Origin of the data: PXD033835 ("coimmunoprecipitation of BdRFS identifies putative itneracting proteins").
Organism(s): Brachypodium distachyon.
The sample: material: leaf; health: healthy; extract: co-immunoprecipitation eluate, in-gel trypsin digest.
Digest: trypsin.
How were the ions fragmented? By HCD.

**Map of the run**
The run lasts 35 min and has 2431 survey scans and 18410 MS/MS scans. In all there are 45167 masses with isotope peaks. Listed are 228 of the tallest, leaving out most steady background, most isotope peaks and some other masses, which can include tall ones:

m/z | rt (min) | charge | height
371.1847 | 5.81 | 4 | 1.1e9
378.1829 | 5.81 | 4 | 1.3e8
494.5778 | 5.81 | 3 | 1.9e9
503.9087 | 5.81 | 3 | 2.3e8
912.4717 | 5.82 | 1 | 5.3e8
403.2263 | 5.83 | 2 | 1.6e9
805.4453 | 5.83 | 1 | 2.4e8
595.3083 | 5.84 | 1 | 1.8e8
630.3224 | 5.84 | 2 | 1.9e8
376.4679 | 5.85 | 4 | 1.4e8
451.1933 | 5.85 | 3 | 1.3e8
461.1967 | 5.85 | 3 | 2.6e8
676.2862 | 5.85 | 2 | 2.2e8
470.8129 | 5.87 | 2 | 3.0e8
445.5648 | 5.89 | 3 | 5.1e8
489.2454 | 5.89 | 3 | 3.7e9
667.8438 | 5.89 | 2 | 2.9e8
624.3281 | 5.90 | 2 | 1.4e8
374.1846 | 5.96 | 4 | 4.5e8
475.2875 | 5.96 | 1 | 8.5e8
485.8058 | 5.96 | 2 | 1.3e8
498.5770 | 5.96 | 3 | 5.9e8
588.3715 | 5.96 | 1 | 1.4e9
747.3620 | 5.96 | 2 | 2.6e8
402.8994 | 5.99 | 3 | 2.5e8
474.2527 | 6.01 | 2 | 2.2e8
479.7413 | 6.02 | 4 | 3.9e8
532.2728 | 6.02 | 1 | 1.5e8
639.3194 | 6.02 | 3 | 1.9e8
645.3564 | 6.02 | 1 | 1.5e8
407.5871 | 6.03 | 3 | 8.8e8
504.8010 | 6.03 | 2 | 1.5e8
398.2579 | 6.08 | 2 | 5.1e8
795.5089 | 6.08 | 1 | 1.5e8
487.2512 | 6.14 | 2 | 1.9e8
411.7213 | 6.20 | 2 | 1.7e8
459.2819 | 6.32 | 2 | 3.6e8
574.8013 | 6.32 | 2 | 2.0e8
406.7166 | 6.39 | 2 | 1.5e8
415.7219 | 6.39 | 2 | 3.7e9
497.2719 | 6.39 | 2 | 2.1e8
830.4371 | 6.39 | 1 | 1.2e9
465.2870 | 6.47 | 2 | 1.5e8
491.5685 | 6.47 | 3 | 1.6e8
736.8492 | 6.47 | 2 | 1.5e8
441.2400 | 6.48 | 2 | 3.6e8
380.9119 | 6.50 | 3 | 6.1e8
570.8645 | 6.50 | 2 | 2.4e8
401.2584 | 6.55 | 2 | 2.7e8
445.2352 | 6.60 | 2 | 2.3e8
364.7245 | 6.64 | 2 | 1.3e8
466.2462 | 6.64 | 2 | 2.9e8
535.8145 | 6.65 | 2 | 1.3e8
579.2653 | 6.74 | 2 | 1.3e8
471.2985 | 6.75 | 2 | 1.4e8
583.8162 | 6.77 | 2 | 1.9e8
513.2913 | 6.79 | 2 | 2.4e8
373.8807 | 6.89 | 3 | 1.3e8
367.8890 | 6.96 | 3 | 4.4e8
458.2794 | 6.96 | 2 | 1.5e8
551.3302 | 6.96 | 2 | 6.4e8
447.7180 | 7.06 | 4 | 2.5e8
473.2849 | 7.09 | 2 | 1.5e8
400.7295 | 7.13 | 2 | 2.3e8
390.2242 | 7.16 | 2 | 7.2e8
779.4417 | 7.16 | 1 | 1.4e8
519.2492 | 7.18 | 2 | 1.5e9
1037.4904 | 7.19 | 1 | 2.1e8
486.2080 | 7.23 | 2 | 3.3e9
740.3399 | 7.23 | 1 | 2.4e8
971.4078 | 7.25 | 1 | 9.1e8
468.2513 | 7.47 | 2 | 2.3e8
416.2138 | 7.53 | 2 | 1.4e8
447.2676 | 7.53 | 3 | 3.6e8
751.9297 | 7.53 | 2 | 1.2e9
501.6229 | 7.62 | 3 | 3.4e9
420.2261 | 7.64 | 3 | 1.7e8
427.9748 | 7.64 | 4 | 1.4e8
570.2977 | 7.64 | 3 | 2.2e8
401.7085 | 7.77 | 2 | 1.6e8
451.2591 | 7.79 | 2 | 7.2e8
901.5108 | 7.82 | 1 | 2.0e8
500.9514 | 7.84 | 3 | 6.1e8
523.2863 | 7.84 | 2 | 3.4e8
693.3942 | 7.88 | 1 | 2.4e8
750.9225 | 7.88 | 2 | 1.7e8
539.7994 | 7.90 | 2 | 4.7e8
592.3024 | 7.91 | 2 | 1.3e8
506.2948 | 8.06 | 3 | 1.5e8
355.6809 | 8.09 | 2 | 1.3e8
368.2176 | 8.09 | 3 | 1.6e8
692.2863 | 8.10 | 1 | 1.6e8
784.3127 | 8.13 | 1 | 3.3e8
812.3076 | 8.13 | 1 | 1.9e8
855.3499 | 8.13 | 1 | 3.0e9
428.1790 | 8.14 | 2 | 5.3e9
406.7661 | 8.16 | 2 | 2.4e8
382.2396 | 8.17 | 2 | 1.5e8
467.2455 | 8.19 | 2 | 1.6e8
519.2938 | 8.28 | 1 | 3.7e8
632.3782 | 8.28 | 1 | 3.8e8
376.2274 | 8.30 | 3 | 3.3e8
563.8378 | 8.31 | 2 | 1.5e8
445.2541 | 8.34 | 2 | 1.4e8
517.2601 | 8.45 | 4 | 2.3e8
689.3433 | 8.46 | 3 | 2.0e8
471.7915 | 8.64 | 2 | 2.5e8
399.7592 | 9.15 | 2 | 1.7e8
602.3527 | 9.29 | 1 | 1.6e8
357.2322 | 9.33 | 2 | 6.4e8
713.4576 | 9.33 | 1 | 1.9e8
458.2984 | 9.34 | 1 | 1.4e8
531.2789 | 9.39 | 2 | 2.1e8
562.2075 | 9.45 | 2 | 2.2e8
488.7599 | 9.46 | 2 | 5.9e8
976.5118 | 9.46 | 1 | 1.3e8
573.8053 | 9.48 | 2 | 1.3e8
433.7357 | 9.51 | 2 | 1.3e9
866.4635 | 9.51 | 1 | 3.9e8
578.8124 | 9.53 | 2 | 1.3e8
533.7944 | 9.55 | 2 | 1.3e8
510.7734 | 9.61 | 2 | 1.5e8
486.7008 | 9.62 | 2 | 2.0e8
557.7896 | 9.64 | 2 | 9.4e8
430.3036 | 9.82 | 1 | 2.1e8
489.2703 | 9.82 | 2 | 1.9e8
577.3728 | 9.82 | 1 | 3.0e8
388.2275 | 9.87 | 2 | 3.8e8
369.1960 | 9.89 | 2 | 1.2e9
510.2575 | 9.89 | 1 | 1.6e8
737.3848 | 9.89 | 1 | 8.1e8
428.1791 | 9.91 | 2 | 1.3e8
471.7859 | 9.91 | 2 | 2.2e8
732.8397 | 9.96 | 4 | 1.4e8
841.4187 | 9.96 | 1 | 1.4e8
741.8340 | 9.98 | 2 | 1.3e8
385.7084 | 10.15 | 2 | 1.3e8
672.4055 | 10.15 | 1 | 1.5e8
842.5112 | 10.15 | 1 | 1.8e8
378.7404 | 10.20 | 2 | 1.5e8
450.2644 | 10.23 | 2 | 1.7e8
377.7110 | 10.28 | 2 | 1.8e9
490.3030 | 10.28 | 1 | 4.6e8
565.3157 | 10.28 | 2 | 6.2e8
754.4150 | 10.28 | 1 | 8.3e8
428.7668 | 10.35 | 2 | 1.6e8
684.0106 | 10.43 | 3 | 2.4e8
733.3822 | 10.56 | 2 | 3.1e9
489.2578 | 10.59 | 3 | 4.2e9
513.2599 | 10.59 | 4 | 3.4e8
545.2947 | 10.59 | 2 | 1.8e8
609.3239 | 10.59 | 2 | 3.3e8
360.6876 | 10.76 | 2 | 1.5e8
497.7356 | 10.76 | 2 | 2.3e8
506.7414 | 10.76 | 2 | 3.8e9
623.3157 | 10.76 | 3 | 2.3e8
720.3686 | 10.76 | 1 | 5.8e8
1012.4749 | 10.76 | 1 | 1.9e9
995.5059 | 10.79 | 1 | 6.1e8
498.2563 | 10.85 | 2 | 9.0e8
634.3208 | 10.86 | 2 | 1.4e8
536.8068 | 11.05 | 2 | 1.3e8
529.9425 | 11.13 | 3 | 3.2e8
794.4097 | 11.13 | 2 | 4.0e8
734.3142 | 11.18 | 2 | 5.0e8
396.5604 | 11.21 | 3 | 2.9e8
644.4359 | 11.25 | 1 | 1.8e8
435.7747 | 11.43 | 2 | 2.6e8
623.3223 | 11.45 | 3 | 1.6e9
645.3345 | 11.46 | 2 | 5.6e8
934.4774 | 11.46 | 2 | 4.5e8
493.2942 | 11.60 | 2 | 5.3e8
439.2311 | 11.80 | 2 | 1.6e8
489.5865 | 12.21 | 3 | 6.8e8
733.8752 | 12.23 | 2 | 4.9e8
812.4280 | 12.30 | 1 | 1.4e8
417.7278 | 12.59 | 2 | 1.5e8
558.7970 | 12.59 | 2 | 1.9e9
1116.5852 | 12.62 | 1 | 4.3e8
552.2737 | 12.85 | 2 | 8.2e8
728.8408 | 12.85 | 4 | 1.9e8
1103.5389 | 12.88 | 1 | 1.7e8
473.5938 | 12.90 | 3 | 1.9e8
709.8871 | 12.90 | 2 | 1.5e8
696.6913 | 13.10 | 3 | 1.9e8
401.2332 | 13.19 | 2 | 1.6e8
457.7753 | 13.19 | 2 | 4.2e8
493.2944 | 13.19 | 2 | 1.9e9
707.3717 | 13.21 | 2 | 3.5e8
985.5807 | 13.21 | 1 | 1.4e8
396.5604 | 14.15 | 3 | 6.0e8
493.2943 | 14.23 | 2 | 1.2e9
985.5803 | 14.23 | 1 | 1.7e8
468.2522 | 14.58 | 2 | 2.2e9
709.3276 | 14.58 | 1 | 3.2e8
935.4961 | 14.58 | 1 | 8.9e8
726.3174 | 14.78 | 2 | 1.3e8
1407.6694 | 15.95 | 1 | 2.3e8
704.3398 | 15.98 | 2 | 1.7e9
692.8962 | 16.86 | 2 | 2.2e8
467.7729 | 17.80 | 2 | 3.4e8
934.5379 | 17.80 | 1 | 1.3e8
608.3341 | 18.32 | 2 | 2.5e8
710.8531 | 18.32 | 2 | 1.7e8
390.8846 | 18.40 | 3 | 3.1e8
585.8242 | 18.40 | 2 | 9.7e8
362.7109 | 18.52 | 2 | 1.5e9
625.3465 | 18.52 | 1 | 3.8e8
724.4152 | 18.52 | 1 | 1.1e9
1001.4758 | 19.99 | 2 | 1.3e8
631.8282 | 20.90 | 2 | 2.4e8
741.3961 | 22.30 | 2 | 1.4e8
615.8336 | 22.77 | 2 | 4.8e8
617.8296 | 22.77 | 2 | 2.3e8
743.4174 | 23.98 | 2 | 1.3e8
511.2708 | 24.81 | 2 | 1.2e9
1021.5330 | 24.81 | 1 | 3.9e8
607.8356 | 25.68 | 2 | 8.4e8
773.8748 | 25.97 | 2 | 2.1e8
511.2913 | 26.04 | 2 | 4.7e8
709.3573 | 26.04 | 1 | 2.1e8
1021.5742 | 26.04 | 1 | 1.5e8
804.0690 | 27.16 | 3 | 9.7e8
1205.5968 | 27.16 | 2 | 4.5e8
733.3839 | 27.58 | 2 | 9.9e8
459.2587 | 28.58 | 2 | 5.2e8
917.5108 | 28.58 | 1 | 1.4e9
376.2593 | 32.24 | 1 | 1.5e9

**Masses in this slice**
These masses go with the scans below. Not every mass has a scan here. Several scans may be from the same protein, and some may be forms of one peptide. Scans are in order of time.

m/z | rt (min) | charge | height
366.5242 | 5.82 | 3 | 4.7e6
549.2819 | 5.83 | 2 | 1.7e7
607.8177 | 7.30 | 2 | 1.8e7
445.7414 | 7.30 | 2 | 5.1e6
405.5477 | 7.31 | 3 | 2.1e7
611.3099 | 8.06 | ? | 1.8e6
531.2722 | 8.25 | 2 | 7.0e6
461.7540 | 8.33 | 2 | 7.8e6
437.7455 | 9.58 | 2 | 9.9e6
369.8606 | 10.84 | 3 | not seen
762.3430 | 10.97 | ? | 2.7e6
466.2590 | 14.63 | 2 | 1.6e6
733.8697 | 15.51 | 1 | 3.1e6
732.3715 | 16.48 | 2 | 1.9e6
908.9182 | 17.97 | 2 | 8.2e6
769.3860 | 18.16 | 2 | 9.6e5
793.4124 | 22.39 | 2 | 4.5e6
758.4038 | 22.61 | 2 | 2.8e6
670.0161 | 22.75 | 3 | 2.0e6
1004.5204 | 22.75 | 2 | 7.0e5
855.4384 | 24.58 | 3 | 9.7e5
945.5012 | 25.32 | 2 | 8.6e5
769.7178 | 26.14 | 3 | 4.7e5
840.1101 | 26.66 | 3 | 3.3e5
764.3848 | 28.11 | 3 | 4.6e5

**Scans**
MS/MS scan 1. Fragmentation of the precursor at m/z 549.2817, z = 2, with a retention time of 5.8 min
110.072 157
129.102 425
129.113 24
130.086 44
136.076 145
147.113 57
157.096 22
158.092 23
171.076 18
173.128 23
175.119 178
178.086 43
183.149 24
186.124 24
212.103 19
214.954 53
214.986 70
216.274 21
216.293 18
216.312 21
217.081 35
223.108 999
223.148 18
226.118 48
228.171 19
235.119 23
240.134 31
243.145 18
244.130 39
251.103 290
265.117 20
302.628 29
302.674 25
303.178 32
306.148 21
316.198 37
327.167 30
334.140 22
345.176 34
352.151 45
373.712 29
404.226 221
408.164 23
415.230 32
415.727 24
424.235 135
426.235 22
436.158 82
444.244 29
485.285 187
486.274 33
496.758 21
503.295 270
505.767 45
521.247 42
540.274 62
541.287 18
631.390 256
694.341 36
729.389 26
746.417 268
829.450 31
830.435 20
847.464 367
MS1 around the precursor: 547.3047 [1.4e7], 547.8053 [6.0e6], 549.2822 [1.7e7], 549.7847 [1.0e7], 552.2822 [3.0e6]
Best match: SYTDKVTQR
Chance of being right: 0.99
Also possible: none close
Explained peaks: 129.113 (Imm-R); 136.076 (Imm-Y); 158.092 (y1-NH3); 175.119 (y1); 217.081 (internal TD); 223.108 (a2); 228.171 (internal KV); 243.145 (y4-H2O^2+); 244.130 (internal DK); 251.103 (b2); 265.117 (internal YT); 303.178 (y2); 316.198 (y5^2+); 327.167 (internal TDK-H2O); 334.140 (b3-H2O); 345.176 (internal TDK); 352.151 (b3); 373.712 (y6^2+); 404.226 (y3); 415.230 (y7-H2O^2+); 415.727 (y7-NH3^2+); 424.235 (y7^2+); 444.244 (internal TDKV); 485.285 (y4-H2O); 496.758 (y8-H2O^2+); 503.295 (y4); 505.767 (y8^2+); 540.274 (precursor-H2O^2+); 631.390 (y5); 694.341 (b6); 729.389 (y6-NH3); 746.417 (y6); 829.450 (y7-H2O); 830.435 (y7-NH3); 847.464 (y7)

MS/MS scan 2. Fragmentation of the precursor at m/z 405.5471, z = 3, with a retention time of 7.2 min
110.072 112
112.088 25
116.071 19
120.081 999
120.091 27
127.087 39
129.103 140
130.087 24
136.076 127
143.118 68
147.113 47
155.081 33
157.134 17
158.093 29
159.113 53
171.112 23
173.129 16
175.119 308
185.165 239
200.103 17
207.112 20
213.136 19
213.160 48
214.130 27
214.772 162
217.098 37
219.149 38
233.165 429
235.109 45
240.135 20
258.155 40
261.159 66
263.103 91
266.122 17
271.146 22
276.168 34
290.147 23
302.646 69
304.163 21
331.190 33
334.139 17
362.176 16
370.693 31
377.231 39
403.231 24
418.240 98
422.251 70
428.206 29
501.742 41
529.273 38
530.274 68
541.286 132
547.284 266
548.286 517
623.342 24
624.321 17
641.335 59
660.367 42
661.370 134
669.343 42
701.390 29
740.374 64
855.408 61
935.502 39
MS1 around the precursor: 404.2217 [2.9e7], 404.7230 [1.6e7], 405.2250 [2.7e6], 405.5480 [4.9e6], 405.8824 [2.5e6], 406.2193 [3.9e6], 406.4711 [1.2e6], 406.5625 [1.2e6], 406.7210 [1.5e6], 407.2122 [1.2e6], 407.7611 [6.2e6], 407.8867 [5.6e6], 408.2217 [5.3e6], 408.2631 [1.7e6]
Best match: LVFDAQHQTR
Chance of being right: 0.99
Also possible: none close
Explained peaks: 110.072 (Imm-H); 112.088 (Imm-R-NH3); 120.081 (Imm-F); 158.093 (y1-NH3); 175.119 (y1); 185.165 (a2); 200.103 (internal AQ); 213.160 (b2); 235.109 (internal FD-CO); 258.155 (y2-H2O); 263.103 (internal FD); 271.146 (y4^2+); 276.168 (y2); 334.139 (internal FDA); 370.693 (y6^2+); 428.206 (y7^2+); 501.742 (y8^2+); 541.286 (y4); 669.343 (y5); 740.374 (y6); 855.408 (y7)

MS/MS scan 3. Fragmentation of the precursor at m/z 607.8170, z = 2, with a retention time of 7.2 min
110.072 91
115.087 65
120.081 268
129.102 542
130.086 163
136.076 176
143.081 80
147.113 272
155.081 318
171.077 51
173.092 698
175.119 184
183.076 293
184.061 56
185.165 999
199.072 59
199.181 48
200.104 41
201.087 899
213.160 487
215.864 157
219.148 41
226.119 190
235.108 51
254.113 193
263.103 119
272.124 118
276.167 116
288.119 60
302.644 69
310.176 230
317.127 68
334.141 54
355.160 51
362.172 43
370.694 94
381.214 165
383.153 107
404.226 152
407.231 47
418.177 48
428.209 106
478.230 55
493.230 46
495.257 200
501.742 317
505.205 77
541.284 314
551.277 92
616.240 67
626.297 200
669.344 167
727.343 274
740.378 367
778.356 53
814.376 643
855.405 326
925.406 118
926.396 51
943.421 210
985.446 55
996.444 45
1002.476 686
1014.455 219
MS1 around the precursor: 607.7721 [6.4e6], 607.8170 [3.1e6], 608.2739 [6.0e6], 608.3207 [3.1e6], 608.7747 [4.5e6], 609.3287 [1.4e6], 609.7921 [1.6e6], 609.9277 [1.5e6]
Same neutral mass as scan 2, in a different charge state and at about the same time. Shared peaks include scan 2's y2, y4, y5, y6, y6^2+, y7, y7^2+ and y8^2+.
Best match: LVFDAQHQTR
Chance of being right: 0.99
Also possible: none close
Explained peaks: 110.072 (Imm-H); 120.081 (Imm-F); 175.119 (y1); 185.165 (a2); 213.160 (b2); 276.167 (y2); 334.141 (internal FDA); 362.172 (internal VFD); 370.694 (y6^2+); 404.226 (y3); 428.209 (y7^2+); 493.230 (y8-NH3^2+); 501.742 (y8^2+); 541.284 (y4); 551.277 (y9^2+); 669.344 (y5); 740.378 (y6); 855.405 (y7); 985.446 (y8-NH3); 1002.476 (y8)
Another precursor seems to contribute: EAAESTMNAYK (2+, m/z 607.77): 147.113 (y1); 201.087 (b2); 272.124 (b3); 310.176 (y2); 381.214 (y3); 495.257 (y4); 626.297 (y5); 727.343 (y6); 814.376 (y7); 943.421 (y8); 1014.455 (y9)

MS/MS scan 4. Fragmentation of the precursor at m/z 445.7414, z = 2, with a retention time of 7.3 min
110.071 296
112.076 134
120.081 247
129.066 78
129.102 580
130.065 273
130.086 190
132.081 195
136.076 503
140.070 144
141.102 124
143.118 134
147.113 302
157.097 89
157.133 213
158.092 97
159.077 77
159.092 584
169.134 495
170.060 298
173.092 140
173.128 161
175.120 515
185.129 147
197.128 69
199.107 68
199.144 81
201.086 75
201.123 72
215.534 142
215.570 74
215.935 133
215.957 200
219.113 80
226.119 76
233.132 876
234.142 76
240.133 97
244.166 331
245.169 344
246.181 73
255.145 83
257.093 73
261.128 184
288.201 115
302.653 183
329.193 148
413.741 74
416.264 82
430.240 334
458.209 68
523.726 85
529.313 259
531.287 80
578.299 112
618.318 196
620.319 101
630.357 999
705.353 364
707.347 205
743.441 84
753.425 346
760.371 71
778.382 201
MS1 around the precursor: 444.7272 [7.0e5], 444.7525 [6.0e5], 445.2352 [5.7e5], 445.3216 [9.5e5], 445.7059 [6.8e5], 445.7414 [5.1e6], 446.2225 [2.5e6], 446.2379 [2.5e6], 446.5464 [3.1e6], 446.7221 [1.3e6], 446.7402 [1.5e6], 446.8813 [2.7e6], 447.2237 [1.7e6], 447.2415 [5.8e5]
Best match: M[Oxidation]ITVTGPR
Chance of being right: 0.99
Also possible: none close
Explained peaks: 158.092 (y1-NH3); 175.120 (y1); 197.128 (b2-CH4SO); 233.132 (a2); 255.145 (y2-NH3); 261.128 (b2); 329.193 (y3); 413.741 (precursor-CH4SO^2+); 430.240 (y4); 529.313 (y5); 630.357 (y6); 743.441 (y7)

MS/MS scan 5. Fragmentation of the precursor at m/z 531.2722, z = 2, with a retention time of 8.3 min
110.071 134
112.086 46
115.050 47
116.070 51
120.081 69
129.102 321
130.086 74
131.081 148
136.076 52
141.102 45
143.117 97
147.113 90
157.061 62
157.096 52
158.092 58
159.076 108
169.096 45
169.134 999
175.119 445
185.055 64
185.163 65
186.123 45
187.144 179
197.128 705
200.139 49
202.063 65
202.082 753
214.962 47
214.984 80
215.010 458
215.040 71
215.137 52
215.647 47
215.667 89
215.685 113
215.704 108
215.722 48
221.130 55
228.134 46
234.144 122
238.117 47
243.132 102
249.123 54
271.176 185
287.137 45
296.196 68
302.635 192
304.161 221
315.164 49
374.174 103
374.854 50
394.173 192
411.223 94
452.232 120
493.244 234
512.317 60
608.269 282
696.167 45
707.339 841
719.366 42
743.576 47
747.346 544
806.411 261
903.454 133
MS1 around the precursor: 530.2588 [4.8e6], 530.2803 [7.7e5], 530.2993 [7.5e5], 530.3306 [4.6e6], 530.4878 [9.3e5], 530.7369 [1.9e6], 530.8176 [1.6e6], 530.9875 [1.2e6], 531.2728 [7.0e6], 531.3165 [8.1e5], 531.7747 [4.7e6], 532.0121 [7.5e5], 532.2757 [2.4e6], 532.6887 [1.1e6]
Best match: ASPVVDVC[Carbamidomethyl]SK
Chance of being right: 0.99
Also possible: none close
Explained peaks: 129.102 (y1-H2O); 130.086 (y1-NH3); 131.081 (a2); 147.113 (y1); 159.076 (b2); 228.134 (a3); 234.144 (y2); 238.117 (b3-H2O); 296.196 (internal PVV); 394.173 (y3); 411.223 (internal PVVD); 452.232 (y8^2+); 493.244 (y4); 608.269 (y5); 707.339 (y6); 806.411 (y7); 903.454 (y8)

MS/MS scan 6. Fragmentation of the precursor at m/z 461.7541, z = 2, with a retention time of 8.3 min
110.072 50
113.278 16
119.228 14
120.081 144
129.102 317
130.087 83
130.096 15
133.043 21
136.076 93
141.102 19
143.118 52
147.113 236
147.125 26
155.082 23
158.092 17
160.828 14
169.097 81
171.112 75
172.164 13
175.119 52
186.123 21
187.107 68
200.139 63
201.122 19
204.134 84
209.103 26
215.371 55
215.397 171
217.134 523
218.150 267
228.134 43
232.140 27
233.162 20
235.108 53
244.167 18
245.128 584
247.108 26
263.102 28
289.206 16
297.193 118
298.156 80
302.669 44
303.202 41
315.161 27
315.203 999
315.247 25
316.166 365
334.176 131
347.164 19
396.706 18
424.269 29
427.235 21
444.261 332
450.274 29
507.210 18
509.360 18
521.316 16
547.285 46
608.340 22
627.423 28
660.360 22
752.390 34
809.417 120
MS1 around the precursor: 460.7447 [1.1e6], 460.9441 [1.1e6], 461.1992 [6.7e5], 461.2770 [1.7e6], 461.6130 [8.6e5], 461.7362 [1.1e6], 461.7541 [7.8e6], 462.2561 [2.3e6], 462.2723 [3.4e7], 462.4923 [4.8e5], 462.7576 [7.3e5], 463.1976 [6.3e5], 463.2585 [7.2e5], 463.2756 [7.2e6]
Best match: LGGSSAFVGK
Chance of being right: 0.99
Also possible: none close
Explained peaks: 120.081 (Imm-F); 129.102 (y1-H2O); 130.087 (y1-NH3); 143.118 (a2); 147.113 (y1); 171.112 (b2); 186.123 (y2-H2O); 187.107 (y2-NH3); 200.139 (a3); 204.134 (y2); 228.134 (b3); 303.202 (y3); 315.161 (b4); 450.274 (y4); 521.316 (y5); 608.340 (y6); 752.390 (y8); 809.417 (y9)

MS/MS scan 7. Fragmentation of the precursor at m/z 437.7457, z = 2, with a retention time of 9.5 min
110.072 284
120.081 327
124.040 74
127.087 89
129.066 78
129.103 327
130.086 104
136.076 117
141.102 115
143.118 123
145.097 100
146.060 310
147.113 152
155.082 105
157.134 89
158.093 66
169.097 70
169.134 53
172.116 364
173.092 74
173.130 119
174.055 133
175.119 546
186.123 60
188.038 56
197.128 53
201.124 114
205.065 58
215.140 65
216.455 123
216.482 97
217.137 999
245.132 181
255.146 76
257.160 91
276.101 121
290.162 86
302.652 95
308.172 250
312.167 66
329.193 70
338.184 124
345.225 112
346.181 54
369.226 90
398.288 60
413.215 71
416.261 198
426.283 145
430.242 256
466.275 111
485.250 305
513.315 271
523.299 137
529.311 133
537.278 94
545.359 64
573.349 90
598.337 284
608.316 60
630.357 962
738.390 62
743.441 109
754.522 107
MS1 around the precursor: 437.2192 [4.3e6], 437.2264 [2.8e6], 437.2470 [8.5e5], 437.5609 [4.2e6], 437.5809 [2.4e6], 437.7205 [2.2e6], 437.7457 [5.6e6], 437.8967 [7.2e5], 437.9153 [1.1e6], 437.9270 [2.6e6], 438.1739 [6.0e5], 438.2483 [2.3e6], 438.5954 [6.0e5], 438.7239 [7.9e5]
Relative to scan 4, this peptide measures about 15.99 Da lighter. Shared peaks include that scan's y1, y3, y4, y5, y6 and y7. Moved by the same mass: that scan's b2 to 245.132.
Best match: MITVTGPR
Chance of being right: 0.99
Also possible: none close
Explained peaks: 158.093 (y1-NH3); 175.119 (y1); 217.137 (a2); 245.132 (b2); 255.146 (y2-NH3); 312.167 (y3-NH3); 329.193 (y3); 346.181 (b3); 413.215 (y4-NH3); 430.242 (y4); 529.311 (y5); 630.357 (y6); 743.441 (y7)

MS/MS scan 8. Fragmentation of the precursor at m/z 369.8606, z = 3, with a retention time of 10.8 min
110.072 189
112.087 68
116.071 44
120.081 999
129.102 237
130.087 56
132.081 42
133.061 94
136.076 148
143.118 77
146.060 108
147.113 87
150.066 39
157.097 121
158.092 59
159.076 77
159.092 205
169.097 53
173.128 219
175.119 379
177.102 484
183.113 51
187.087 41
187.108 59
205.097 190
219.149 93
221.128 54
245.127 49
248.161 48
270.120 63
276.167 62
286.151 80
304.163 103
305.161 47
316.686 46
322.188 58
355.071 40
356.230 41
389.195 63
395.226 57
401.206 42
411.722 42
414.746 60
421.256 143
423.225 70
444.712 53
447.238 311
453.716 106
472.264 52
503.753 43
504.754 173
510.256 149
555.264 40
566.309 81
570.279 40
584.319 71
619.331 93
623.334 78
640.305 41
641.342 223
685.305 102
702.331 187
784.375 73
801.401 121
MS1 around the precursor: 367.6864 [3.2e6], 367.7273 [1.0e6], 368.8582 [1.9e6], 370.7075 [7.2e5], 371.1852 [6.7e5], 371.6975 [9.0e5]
Best match: VDAWFGTRR
Chance of being right: 0.99
Also possible: none close
Explained peaks: 112.087 (Imm-R-NH3); 120.081 (Imm-F); 158.092 (y1-NH3); 159.092 (Imm-W); 175.119 (y1); 187.108 (a2); 411.722 (y6^2+); 447.238 (y7^2+); 472.264 (y4-NH3); 504.754 (y8^2+); 619.331 (y5-NH3)

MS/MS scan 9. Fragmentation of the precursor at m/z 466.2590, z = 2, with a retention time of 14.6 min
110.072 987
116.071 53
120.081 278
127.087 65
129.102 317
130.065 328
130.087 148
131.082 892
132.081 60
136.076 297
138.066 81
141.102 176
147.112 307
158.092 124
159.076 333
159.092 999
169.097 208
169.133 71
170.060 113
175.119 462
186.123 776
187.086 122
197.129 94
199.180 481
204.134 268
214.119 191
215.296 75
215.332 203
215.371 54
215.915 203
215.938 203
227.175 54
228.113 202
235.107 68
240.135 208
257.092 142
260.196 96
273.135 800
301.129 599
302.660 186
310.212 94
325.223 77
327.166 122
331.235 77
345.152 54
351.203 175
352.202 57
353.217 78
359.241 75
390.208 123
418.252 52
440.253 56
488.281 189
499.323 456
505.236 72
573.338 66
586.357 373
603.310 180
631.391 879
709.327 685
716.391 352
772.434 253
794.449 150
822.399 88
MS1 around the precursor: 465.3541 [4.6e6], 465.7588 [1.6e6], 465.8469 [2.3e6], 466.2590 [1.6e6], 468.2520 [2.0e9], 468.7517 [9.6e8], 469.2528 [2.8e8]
Best match: SAWSPAAIK at M+1
Chance of being right: 0.99
Also possible: none close
Explained peaks: 129.102 (y1-H2O); 130.087 (y1-NH3); 131.082 (a2); 147.112 (y1); 159.076 (b2); 159.092 (Imm-W); 240.135 (internal PAA); 260.196 (y2); 327.166 (internal SPAA); 331.235 (y3); 345.152 (b3); 353.217 (internal PAAI); 499.323 (y5); 586.357 (y6); 772.434 (y7)

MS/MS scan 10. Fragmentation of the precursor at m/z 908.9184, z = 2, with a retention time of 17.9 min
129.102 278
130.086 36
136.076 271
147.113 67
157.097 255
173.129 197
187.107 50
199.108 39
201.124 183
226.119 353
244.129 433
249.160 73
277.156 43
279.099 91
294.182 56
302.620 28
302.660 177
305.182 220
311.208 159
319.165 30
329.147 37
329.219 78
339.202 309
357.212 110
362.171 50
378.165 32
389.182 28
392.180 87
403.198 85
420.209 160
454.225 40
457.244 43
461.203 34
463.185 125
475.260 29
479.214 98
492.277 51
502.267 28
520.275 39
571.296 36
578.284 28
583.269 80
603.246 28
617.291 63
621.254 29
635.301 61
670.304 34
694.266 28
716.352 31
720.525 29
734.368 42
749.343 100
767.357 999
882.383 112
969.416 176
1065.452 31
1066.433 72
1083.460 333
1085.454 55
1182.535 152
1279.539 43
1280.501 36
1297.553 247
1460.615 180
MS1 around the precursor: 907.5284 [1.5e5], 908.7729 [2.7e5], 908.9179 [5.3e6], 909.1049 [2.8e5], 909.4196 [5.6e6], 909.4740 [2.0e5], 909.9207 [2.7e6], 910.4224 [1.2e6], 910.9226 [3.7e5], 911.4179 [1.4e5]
Best match: GVSLYDVNSDPSYDGTK
Chance of being right: 0.99
Also possible: none close
Explained peaks: 129.102 (a2); 130.086 (y1-NH3); 136.076 (Imm-Y); 147.113 (y1); 157.097 (b2); 173.129 (internal SL-CO); 187.107 (internal VS); 201.124 (internal SL); 226.119 (b3-H2O); 244.129 (b3); 249.160 (internal LY-CO); 277.156 (internal LY); 279.099 (internal YD); 305.182 (y3); 329.147 (internal DVN); 329.219 (a4); 339.202 (b4-H2O); 357.212 (b4); 378.165 (internal YDV); 392.180 (internal LYD); 420.209 (y4); 463.185 (internal DPSY); 479.214 (internal SLYD); 502.267 (b5-H2O); 520.275 (b5); 583.269 (y5); 617.291 (b6-H2O); 621.254 (internal PSYDGT); 635.301 (b6); 670.304 (y6); 734.368 (b7); 749.343 (y7-H2O); 767.357 (y7); 882.383 (y8); 969.416 (y9); 1065.452 (y10-H2O); 1066.433 (y10-NH3); 1083.460 (y10); 1182.535 (y11); 1279.539 (y12-H2O); 1297.553 (y12); 1460.615 (y13)

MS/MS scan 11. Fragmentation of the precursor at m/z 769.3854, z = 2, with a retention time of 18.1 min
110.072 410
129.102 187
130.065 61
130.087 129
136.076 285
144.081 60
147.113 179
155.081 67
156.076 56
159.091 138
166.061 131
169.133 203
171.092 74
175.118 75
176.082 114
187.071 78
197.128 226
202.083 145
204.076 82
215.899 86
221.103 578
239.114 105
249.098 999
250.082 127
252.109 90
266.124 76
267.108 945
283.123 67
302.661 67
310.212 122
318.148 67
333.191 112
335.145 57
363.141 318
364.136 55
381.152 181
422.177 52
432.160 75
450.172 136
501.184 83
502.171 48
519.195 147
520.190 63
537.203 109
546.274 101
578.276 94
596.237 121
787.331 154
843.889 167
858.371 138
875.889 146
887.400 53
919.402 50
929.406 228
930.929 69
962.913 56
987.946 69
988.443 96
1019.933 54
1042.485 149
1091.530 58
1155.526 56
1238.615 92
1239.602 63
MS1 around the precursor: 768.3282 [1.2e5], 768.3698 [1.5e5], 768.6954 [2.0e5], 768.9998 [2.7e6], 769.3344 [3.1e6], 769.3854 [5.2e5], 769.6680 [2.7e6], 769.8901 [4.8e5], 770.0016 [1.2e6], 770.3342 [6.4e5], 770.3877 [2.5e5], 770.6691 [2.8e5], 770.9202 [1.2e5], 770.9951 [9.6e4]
Best match: EGIPVIAAGGNS[Formyl]GPDR
Chance of being right: 0.35
Also possible: none close
Explained peaks: 175.118 (y1); 187.071 (b2); 787.331 (y8); 858.371 (y9); 929.406 (y10); 1042.485 (y11); 1238.615 (y13)

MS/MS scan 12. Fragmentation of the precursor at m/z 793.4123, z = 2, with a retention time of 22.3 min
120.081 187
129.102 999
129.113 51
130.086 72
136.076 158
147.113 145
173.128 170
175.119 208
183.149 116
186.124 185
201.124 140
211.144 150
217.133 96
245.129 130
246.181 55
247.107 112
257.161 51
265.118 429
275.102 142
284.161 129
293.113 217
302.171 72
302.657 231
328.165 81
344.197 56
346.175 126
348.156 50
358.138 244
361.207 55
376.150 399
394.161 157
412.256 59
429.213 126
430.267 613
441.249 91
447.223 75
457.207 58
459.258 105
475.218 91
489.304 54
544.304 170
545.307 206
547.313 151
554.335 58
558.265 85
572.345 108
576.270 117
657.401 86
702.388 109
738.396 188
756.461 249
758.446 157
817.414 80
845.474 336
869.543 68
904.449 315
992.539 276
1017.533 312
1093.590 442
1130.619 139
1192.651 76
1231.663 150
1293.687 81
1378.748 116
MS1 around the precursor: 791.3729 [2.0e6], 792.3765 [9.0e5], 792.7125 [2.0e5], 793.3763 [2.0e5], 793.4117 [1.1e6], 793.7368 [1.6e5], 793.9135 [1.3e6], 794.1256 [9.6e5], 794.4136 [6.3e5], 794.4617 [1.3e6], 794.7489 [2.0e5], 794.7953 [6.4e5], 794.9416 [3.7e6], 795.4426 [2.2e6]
Best match: EYTVTFSTLNPSVK
Chance of being right: 0.99
Also possible: none close
Explained peaks: 120.081 (Imm-F); 129.102 (y1-H2O); 130.086 (y1-NH3); 136.076 (Imm-Y); 147.113 (y1); 173.128 (internal TV-CO); 201.124 (internal TV); 246.181 (y2); 265.118 (a2); 275.102 (b2-H2O); 284.161 (internal PSV); 293.113 (b2); 302.171 (internal TVT); 376.150 (b3-H2O); 394.161 (b3); 412.256 (y4-H2O); 430.267 (y4); 475.218 (b4-H2O); 544.304 (y5); 576.270 (b5-H2O); 657.401 (y6); 758.446 (y7); 845.474 (y8); 992.539 (y9); 1093.590 (y10); 1192.651 (y11); 1293.687 (y12)
Another precursor seems to contribute: AGKPFVDVLKENNVLPGIKVDK (3+, m/z 794.13): 257.161 (b3); 361.207 (y3); 489.304 (y4); 756.461 (y7); 869.543 (y8)

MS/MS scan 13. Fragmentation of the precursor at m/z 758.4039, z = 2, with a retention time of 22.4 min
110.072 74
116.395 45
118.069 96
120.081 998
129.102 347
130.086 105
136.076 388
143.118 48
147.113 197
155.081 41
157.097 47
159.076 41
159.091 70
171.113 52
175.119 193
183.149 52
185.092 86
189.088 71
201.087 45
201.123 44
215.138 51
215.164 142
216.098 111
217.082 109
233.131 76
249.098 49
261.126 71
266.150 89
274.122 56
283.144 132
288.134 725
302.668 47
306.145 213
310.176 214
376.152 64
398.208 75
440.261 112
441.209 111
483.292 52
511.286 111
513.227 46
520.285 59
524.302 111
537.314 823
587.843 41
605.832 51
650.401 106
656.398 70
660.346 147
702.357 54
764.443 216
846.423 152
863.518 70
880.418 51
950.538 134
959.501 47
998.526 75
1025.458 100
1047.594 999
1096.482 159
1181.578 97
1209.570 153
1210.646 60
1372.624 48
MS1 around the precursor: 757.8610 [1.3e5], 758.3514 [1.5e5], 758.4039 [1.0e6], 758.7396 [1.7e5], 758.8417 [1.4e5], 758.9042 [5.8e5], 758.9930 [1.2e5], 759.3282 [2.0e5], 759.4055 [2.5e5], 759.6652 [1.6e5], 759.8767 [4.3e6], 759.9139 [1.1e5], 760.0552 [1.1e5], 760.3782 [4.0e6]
Best match: ASFYPSVNLPPPAR
Chance of being right: 0.99
Also possible: none close
Explained peaks: 120.081 (Imm-F); 136.076 (Imm-Y); 157.097 (internal PS-CO); 159.076 (b2); 175.119 (y1); 185.092 (internal PS); 266.150 (internal PPA); 288.134 (b3-H2O); 306.145 (b3); 440.261 (y4); 511.286 (internal PSVNL); 520.285 (y5-NH3); 524.302 (y10^2+); 537.314 (y5); 605.832 (y11^2+); 650.401 (y6); 764.443 (y7); 863.518 (y8); 950.538 (y9); 1047.594 (y10); 1210.646 (y11)

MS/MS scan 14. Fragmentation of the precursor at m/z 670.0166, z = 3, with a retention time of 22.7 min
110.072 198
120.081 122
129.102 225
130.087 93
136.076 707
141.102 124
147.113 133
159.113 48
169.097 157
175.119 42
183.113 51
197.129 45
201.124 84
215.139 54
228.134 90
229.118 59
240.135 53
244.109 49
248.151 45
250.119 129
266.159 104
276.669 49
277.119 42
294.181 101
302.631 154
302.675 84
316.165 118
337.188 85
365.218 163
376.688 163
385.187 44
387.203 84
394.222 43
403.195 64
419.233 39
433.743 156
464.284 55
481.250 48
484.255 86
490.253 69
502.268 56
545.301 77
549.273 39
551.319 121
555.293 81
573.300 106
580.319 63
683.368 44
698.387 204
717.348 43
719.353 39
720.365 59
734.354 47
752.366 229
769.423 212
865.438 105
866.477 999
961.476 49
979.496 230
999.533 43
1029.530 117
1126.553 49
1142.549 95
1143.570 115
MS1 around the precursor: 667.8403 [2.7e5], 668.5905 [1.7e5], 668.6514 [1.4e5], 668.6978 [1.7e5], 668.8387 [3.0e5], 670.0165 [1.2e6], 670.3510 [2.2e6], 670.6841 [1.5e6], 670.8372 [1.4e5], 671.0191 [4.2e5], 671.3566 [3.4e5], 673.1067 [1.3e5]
Best match: HKGASVGDLNYPAFSVAFK
Chance of being right: 0.99
Also possible: none close
Explained peaks: 110.072 (Imm-H); 120.081 (Imm-F); 129.102 (y1-H2O); 130.087 (y1-NH3); 136.076 (Imm-Y); 141.102 (internal PA-CO); 147.113 (y1); 169.097 (internal PA); 183.113 (y3^2+); 201.124 (internal DL-CO); 228.134 (internal LN); 229.118 (internal DL); 248.151 (b2-H2O); 266.159 (b2); 294.181 (y2); 316.165 (internal PAF); 365.218 (y3); 376.688 (b8^2+); 394.222 (b4); 403.195 (internal PAFS); 433.743 (y8^2+); 464.284 (y4); 481.250 (b5); 490.253 (b10^2+); 502.268 (internal PAFSV); 551.319 (y5); 573.300 (internal PAFSVA); 580.319 (b6); 698.387 (y6); 720.365 (b14-H2O^2+); 734.354 (b8-H2O); 752.366 (b8); 769.423 (y7); 866.477 (y8); 961.476 (b10-H2O); 979.496 (b10); 1029.530 (y9); 1126.553 (y10-NH3); 1142.549 (b11); 1143.570 (y10)

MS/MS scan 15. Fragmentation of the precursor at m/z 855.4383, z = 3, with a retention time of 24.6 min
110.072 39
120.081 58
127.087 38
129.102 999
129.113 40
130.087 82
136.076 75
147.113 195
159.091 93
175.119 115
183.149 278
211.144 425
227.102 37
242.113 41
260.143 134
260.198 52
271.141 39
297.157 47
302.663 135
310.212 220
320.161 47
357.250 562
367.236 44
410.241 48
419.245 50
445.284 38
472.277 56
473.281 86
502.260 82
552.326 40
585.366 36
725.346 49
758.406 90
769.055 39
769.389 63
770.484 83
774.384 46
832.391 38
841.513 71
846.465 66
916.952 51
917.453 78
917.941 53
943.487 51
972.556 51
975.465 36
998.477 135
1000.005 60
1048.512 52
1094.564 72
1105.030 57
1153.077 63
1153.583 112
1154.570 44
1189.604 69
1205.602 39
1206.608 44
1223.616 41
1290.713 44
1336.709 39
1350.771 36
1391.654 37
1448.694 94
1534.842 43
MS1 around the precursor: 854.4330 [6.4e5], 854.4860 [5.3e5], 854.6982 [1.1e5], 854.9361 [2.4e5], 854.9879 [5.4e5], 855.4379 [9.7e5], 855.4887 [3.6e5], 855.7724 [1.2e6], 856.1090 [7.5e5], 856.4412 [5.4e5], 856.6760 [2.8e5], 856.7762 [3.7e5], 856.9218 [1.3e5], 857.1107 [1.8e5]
Best match: MKPLVYGLDVGSDGC[Carbamidomethyl]MAGKLDPIK
Chance of being right: 0.99
Also possible: none close
Explained peaks: 129.102 (y1-H2O); 130.087 (y1-NH3); 136.076 (Imm-Y); 147.113 (y1); 260.143 (b2); 260.198 (y2); 310.212 (internal PLV); 320.161 (internal VYG); 357.250 (y3); 472.277 (y4); 552.326 (b5-NH3); 585.366 (y5); 769.055 (y22^3+); 769.389 (y22^3+ 13C); 770.484 (y7); 774.384 (y15^2+); 841.513 (y8); 916.952 (y18^2+); 917.453 (y18^2+ 13C); 972.556 (y9); 998.477 (y19^2+); 1153.077 (b22^2+); 1153.583 (b22^2+ 13C); 1189.604 (y11); 1391.654 (y13); 1448.694 (y14)

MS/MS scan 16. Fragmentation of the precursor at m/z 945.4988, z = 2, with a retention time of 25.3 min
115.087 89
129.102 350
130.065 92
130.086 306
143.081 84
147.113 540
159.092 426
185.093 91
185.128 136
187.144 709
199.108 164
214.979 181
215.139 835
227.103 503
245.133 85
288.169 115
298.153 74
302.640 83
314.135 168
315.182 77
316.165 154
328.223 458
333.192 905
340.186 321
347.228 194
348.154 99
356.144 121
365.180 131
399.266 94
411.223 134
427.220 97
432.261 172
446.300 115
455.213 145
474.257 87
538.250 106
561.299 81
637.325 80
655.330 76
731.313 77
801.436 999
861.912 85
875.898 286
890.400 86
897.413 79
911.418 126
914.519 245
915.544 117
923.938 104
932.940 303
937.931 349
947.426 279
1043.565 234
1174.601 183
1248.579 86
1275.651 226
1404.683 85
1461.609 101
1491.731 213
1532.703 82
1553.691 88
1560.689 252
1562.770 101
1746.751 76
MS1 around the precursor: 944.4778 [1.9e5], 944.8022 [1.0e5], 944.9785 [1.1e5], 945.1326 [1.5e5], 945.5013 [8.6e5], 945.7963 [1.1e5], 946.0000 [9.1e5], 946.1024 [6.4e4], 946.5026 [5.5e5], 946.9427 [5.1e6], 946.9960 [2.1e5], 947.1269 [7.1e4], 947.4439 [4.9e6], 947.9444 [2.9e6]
Best match: TILASETMEIPEEVTVK
Chance of being right: 0.99
Also possible: none close
Explained peaks: 129.102 (y1-H2O); 130.086 (y1-NH3); 147.113 (y1); 185.128 (internal LA); 187.144 (a2); 199.108 (internal PE-CO); 215.139 (b2); 227.103 (internal PE); 328.223 (b3); 340.186 (internal EIP); 347.228 (y3); 356.144 (internal PEE); 446.300 (y4); 455.213 (internal PEEV); 655.330 (internal PEEVTV); 801.436 (y7); 914.519 (y8); 1043.565 (y9); 1174.601 (y10); 1275.651 (y11); 1404.683 (y12); 1491.731 (y13); 1562.770 (y14)

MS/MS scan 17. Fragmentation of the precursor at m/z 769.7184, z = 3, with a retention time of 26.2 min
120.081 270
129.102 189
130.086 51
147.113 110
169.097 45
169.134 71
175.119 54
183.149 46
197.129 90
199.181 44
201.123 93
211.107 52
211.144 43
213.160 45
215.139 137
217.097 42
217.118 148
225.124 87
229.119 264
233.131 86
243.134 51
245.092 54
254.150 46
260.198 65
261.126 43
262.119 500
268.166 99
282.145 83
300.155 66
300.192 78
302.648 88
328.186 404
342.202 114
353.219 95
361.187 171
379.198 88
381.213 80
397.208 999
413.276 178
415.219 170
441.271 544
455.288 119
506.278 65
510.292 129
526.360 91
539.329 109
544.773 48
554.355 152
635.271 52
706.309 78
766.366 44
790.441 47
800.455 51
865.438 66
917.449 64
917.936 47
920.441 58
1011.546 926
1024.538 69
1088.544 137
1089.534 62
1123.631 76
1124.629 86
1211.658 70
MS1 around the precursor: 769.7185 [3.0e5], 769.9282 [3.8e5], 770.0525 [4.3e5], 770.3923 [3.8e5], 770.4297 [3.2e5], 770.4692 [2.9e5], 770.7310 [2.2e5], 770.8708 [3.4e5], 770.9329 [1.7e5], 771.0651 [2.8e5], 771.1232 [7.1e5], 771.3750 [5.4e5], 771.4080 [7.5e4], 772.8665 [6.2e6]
Best match: FNVLSGTSM[Oxidation]AC[Carbamidomethyl]PHVSGIAAMLK
Chance of being right: 0.90
Also possible: none close
Explained peaks: 120.081 (Imm-F); 129.102 (y1-H2O); 130.086 (y1-NH3); 147.113 (y1); 245.092 (b2-NH3); 260.198 (y2); 262.119 (b2); 361.187 (b3); 790.441 (y8); 1123.631 (y11); 1124.629 (y11 13C)

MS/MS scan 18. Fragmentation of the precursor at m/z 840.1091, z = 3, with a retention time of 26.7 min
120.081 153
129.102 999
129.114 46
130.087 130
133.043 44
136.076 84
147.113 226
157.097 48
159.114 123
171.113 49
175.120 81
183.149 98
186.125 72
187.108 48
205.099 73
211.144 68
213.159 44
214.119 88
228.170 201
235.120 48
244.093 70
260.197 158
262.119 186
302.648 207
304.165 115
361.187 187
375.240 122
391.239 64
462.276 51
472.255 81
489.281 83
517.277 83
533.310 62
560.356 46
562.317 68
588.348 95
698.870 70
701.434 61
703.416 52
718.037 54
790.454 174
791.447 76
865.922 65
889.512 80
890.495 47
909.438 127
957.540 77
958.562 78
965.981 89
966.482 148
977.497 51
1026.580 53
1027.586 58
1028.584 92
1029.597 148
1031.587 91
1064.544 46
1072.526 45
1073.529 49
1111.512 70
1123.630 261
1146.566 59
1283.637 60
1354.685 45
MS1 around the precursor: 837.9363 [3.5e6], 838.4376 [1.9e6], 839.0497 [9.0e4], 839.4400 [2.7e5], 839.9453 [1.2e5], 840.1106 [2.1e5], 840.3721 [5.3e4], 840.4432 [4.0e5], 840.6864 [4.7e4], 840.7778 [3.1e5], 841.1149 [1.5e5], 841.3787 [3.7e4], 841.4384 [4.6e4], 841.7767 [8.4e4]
Against scan 17, this peptide measures about 211.17 Da heavier. The peaks in common include scan 17's y1, y2, y8 and y11.
Best match: VKFNVLSGTSMAC[Carbamidomethyl]PHVSGIAAMLK
Chance of being right: 0.99
Also possible: none close
Explained peaks: 120.081 (Imm-F); 129.102 (y1-H2O); 130.087 (y1-NH3); 133.043 (Imm-C(cam)); 147.113 (y1); 159.114 (internal VS-CO); 171.113 (internal GI); 186.125 (internal NV-CO); 187.108 (internal VS); 211.144 (b2-NH3); 213.159 (internal VL); 214.119 (internal NV); 228.170 (b2); 235.120 (internal PH); 260.197 (y2); 262.119 (internal FN); 361.187 (internal FNV); 375.240 (b3); 391.239 (y3); 462.276 (y4); 472.255 (b4-NH3); 489.281 (b4); 533.310 (y5); 560.356 (a5); 562.317 (y11^2+); 588.348 (b5); 701.434 (b6); 703.416 (y7); 790.454 (y8); 865.922 (y17^2+); 889.512 (y9); 909.438 (y18^2+); 965.981 (y19^2+); 966.482 (y19^2+ 13C); 1026.580 (y10); 1027.586 (y10 13C); 1064.544 (b21^2+); 1072.526 (y21^2+); 1123.630 (y11); 1354.685 (y13)

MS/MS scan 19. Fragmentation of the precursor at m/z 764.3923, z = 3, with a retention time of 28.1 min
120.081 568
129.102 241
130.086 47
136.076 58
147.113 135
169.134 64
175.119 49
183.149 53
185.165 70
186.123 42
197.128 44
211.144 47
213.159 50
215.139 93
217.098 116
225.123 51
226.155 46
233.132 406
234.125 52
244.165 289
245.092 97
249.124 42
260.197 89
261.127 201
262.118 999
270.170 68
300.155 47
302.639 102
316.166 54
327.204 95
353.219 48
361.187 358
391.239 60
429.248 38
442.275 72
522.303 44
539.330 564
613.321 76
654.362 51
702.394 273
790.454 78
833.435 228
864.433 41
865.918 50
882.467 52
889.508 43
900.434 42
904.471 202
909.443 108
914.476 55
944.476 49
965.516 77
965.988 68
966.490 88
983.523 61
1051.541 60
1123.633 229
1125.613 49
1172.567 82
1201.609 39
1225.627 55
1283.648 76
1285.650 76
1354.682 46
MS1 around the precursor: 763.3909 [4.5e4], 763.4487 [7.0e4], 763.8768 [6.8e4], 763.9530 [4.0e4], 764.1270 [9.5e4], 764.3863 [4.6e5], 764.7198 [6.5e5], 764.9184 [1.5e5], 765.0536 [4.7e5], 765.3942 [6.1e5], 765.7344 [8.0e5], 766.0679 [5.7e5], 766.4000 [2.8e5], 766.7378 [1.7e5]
Compared with scan 17, the neutral mass is about 15.98 Da lighter. The peaks in common include that scan's b2, b3, y1, y2, y8 and y11.
Best match: FNVLSGTSMAC[Carbamidomethyl]PHVSGIAAMLK
Chance of being right: 0.90
Also possible: none close
Explained peaks: 120.081 (Imm-F); 129.102 (y1-H2O); 130.086 (y1-NH3); 147.113 (y1); 185.165 (internal VL-CO); 213.159 (internal VL); 234.125 (a2); 245.092 (b2-NH3); 260.197 (y2); 262.118 (b2); 327.204 (internal NVL); 361.187 (b3); 391.239 (y3); 790.454 (y8); 865.918 (y17^2+); 889.508 (y9); 900.434 (y18-H2O^2+); 909.443 (y18^2+); 965.988 (y19^2+); 966.490 (y19^2+ 13C); 1123.633 (y11); 1283.648 (y12); 1354.682 (y13)

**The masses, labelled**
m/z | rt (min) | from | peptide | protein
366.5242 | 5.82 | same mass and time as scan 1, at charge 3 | SYTDKVTQR | Subtilisin-like protease (A0A0Q3N0I0)
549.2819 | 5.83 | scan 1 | SYTDKVTQR | Subtilisin-like protease (A0A0Q3N0I0)
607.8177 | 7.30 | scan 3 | LVFDAQHQTR | Subtilisin-like protease (A0A0Q3N0I0)
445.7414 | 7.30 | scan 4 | M[Oxidation]ITVTGPR | a variant or close relative of Large ribosomal subunit protein uL6 alpha-beta domain-containing protein (I1GSH4)
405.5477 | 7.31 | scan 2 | LVFDAQHQTR | Subtilisin-like protease (A0A0Q3N0I0)
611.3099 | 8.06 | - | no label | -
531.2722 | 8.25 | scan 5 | ASPVVDVC[Carbamidomethyl]SK | Subtilisin-like protease (A0A0Q3N0I0)
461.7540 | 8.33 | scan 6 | LGGSSAFVGK | fructokinase (I1I0G2)
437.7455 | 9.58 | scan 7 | MITVTGPR | a variant or close relative of Large ribosomal subunit protein uL6 alpha-beta domain-containing protein (I1GSH4)
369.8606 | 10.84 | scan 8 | VDAWFGTRR | Large ribosomal subunit protein uL6 alpha-beta domain-containing protein (I1GSH4)
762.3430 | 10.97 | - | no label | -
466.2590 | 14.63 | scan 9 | SAWSPAAIK at M+1 | Subtilisin-like protease (A0A0Q3N0I0)
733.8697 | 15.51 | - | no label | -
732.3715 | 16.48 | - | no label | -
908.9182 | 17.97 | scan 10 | GVSLYDVNSDPSYDGTK | Subtilisin-like protease (A0A0Q3N0I0)
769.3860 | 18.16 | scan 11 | EGIPVIAAGGNS[Formyl]GPDR (only a guess) | Subtilisin-like protease (A0A0Q3N0I0), if the peptide is right
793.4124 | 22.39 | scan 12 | EYTVTFSTLNPSVK | Subtilisin-like protease (A0A0Q3N0I0)
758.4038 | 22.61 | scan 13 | ASFYPSVNLPPPAR | Subtilisin-like protease (A0A0Q3N0I0)
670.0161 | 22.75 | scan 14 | HKGASVGDLNYPAFSVAFK | Subtilisin-like protease (A0A0Q3N0I0)
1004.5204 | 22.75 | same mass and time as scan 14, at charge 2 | HKGASVGDLNYPAFSVAFK | Subtilisin-like protease (A0A0Q3N0I0)
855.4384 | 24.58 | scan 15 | MKPLVYGLDVGSDGC[Carbamidomethyl]MAGKLDPIK | Subtilisin-like protease (A0A0Q3N0I0)
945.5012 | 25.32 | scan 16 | TILASETMEIPEEVTVK | Large ribosomal subunit protein uL6 alpha-beta domain-containing protein (I1GSH4)
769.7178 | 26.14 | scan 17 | FNVLSGTSM[Oxidation]AC[Carbamidomethyl]PHVSGIAAMLK | Subtilisin-like protease (A0A0Q3N0I0)
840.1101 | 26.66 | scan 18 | VKFNVLSGTSMAC[Carbamidomethyl]PHVSGIAAMLK | Subtilisin-like protease (A0A0Q3N0I0)
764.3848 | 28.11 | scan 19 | FNVLSGTSMAC[Carbamidomethyl]PHVSGIAAMLK | Subtilisin-like protease (A0A0Q3N0I0)

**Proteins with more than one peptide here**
- Scans 1, 2, 3, 5, 9, 10, 12, 13, 14, 15, 17, 18 and 19: 11 peptides of Subtilisin-like protease (BRADI_2g51440v3, A0A0Q3N0I0). These scans cover residues 155-168, 361-401, 540-563, 567-575, 650-687 and 721-744 of its 783 residues. Scan 11 may belong here too.
- Scans 4, 7, 8 and 16: 3 peptides of Large ribosomal subunit protein uL6 alpha-beta domain-containing protein (LOC100834080, I1GSH4) or of its close relatives.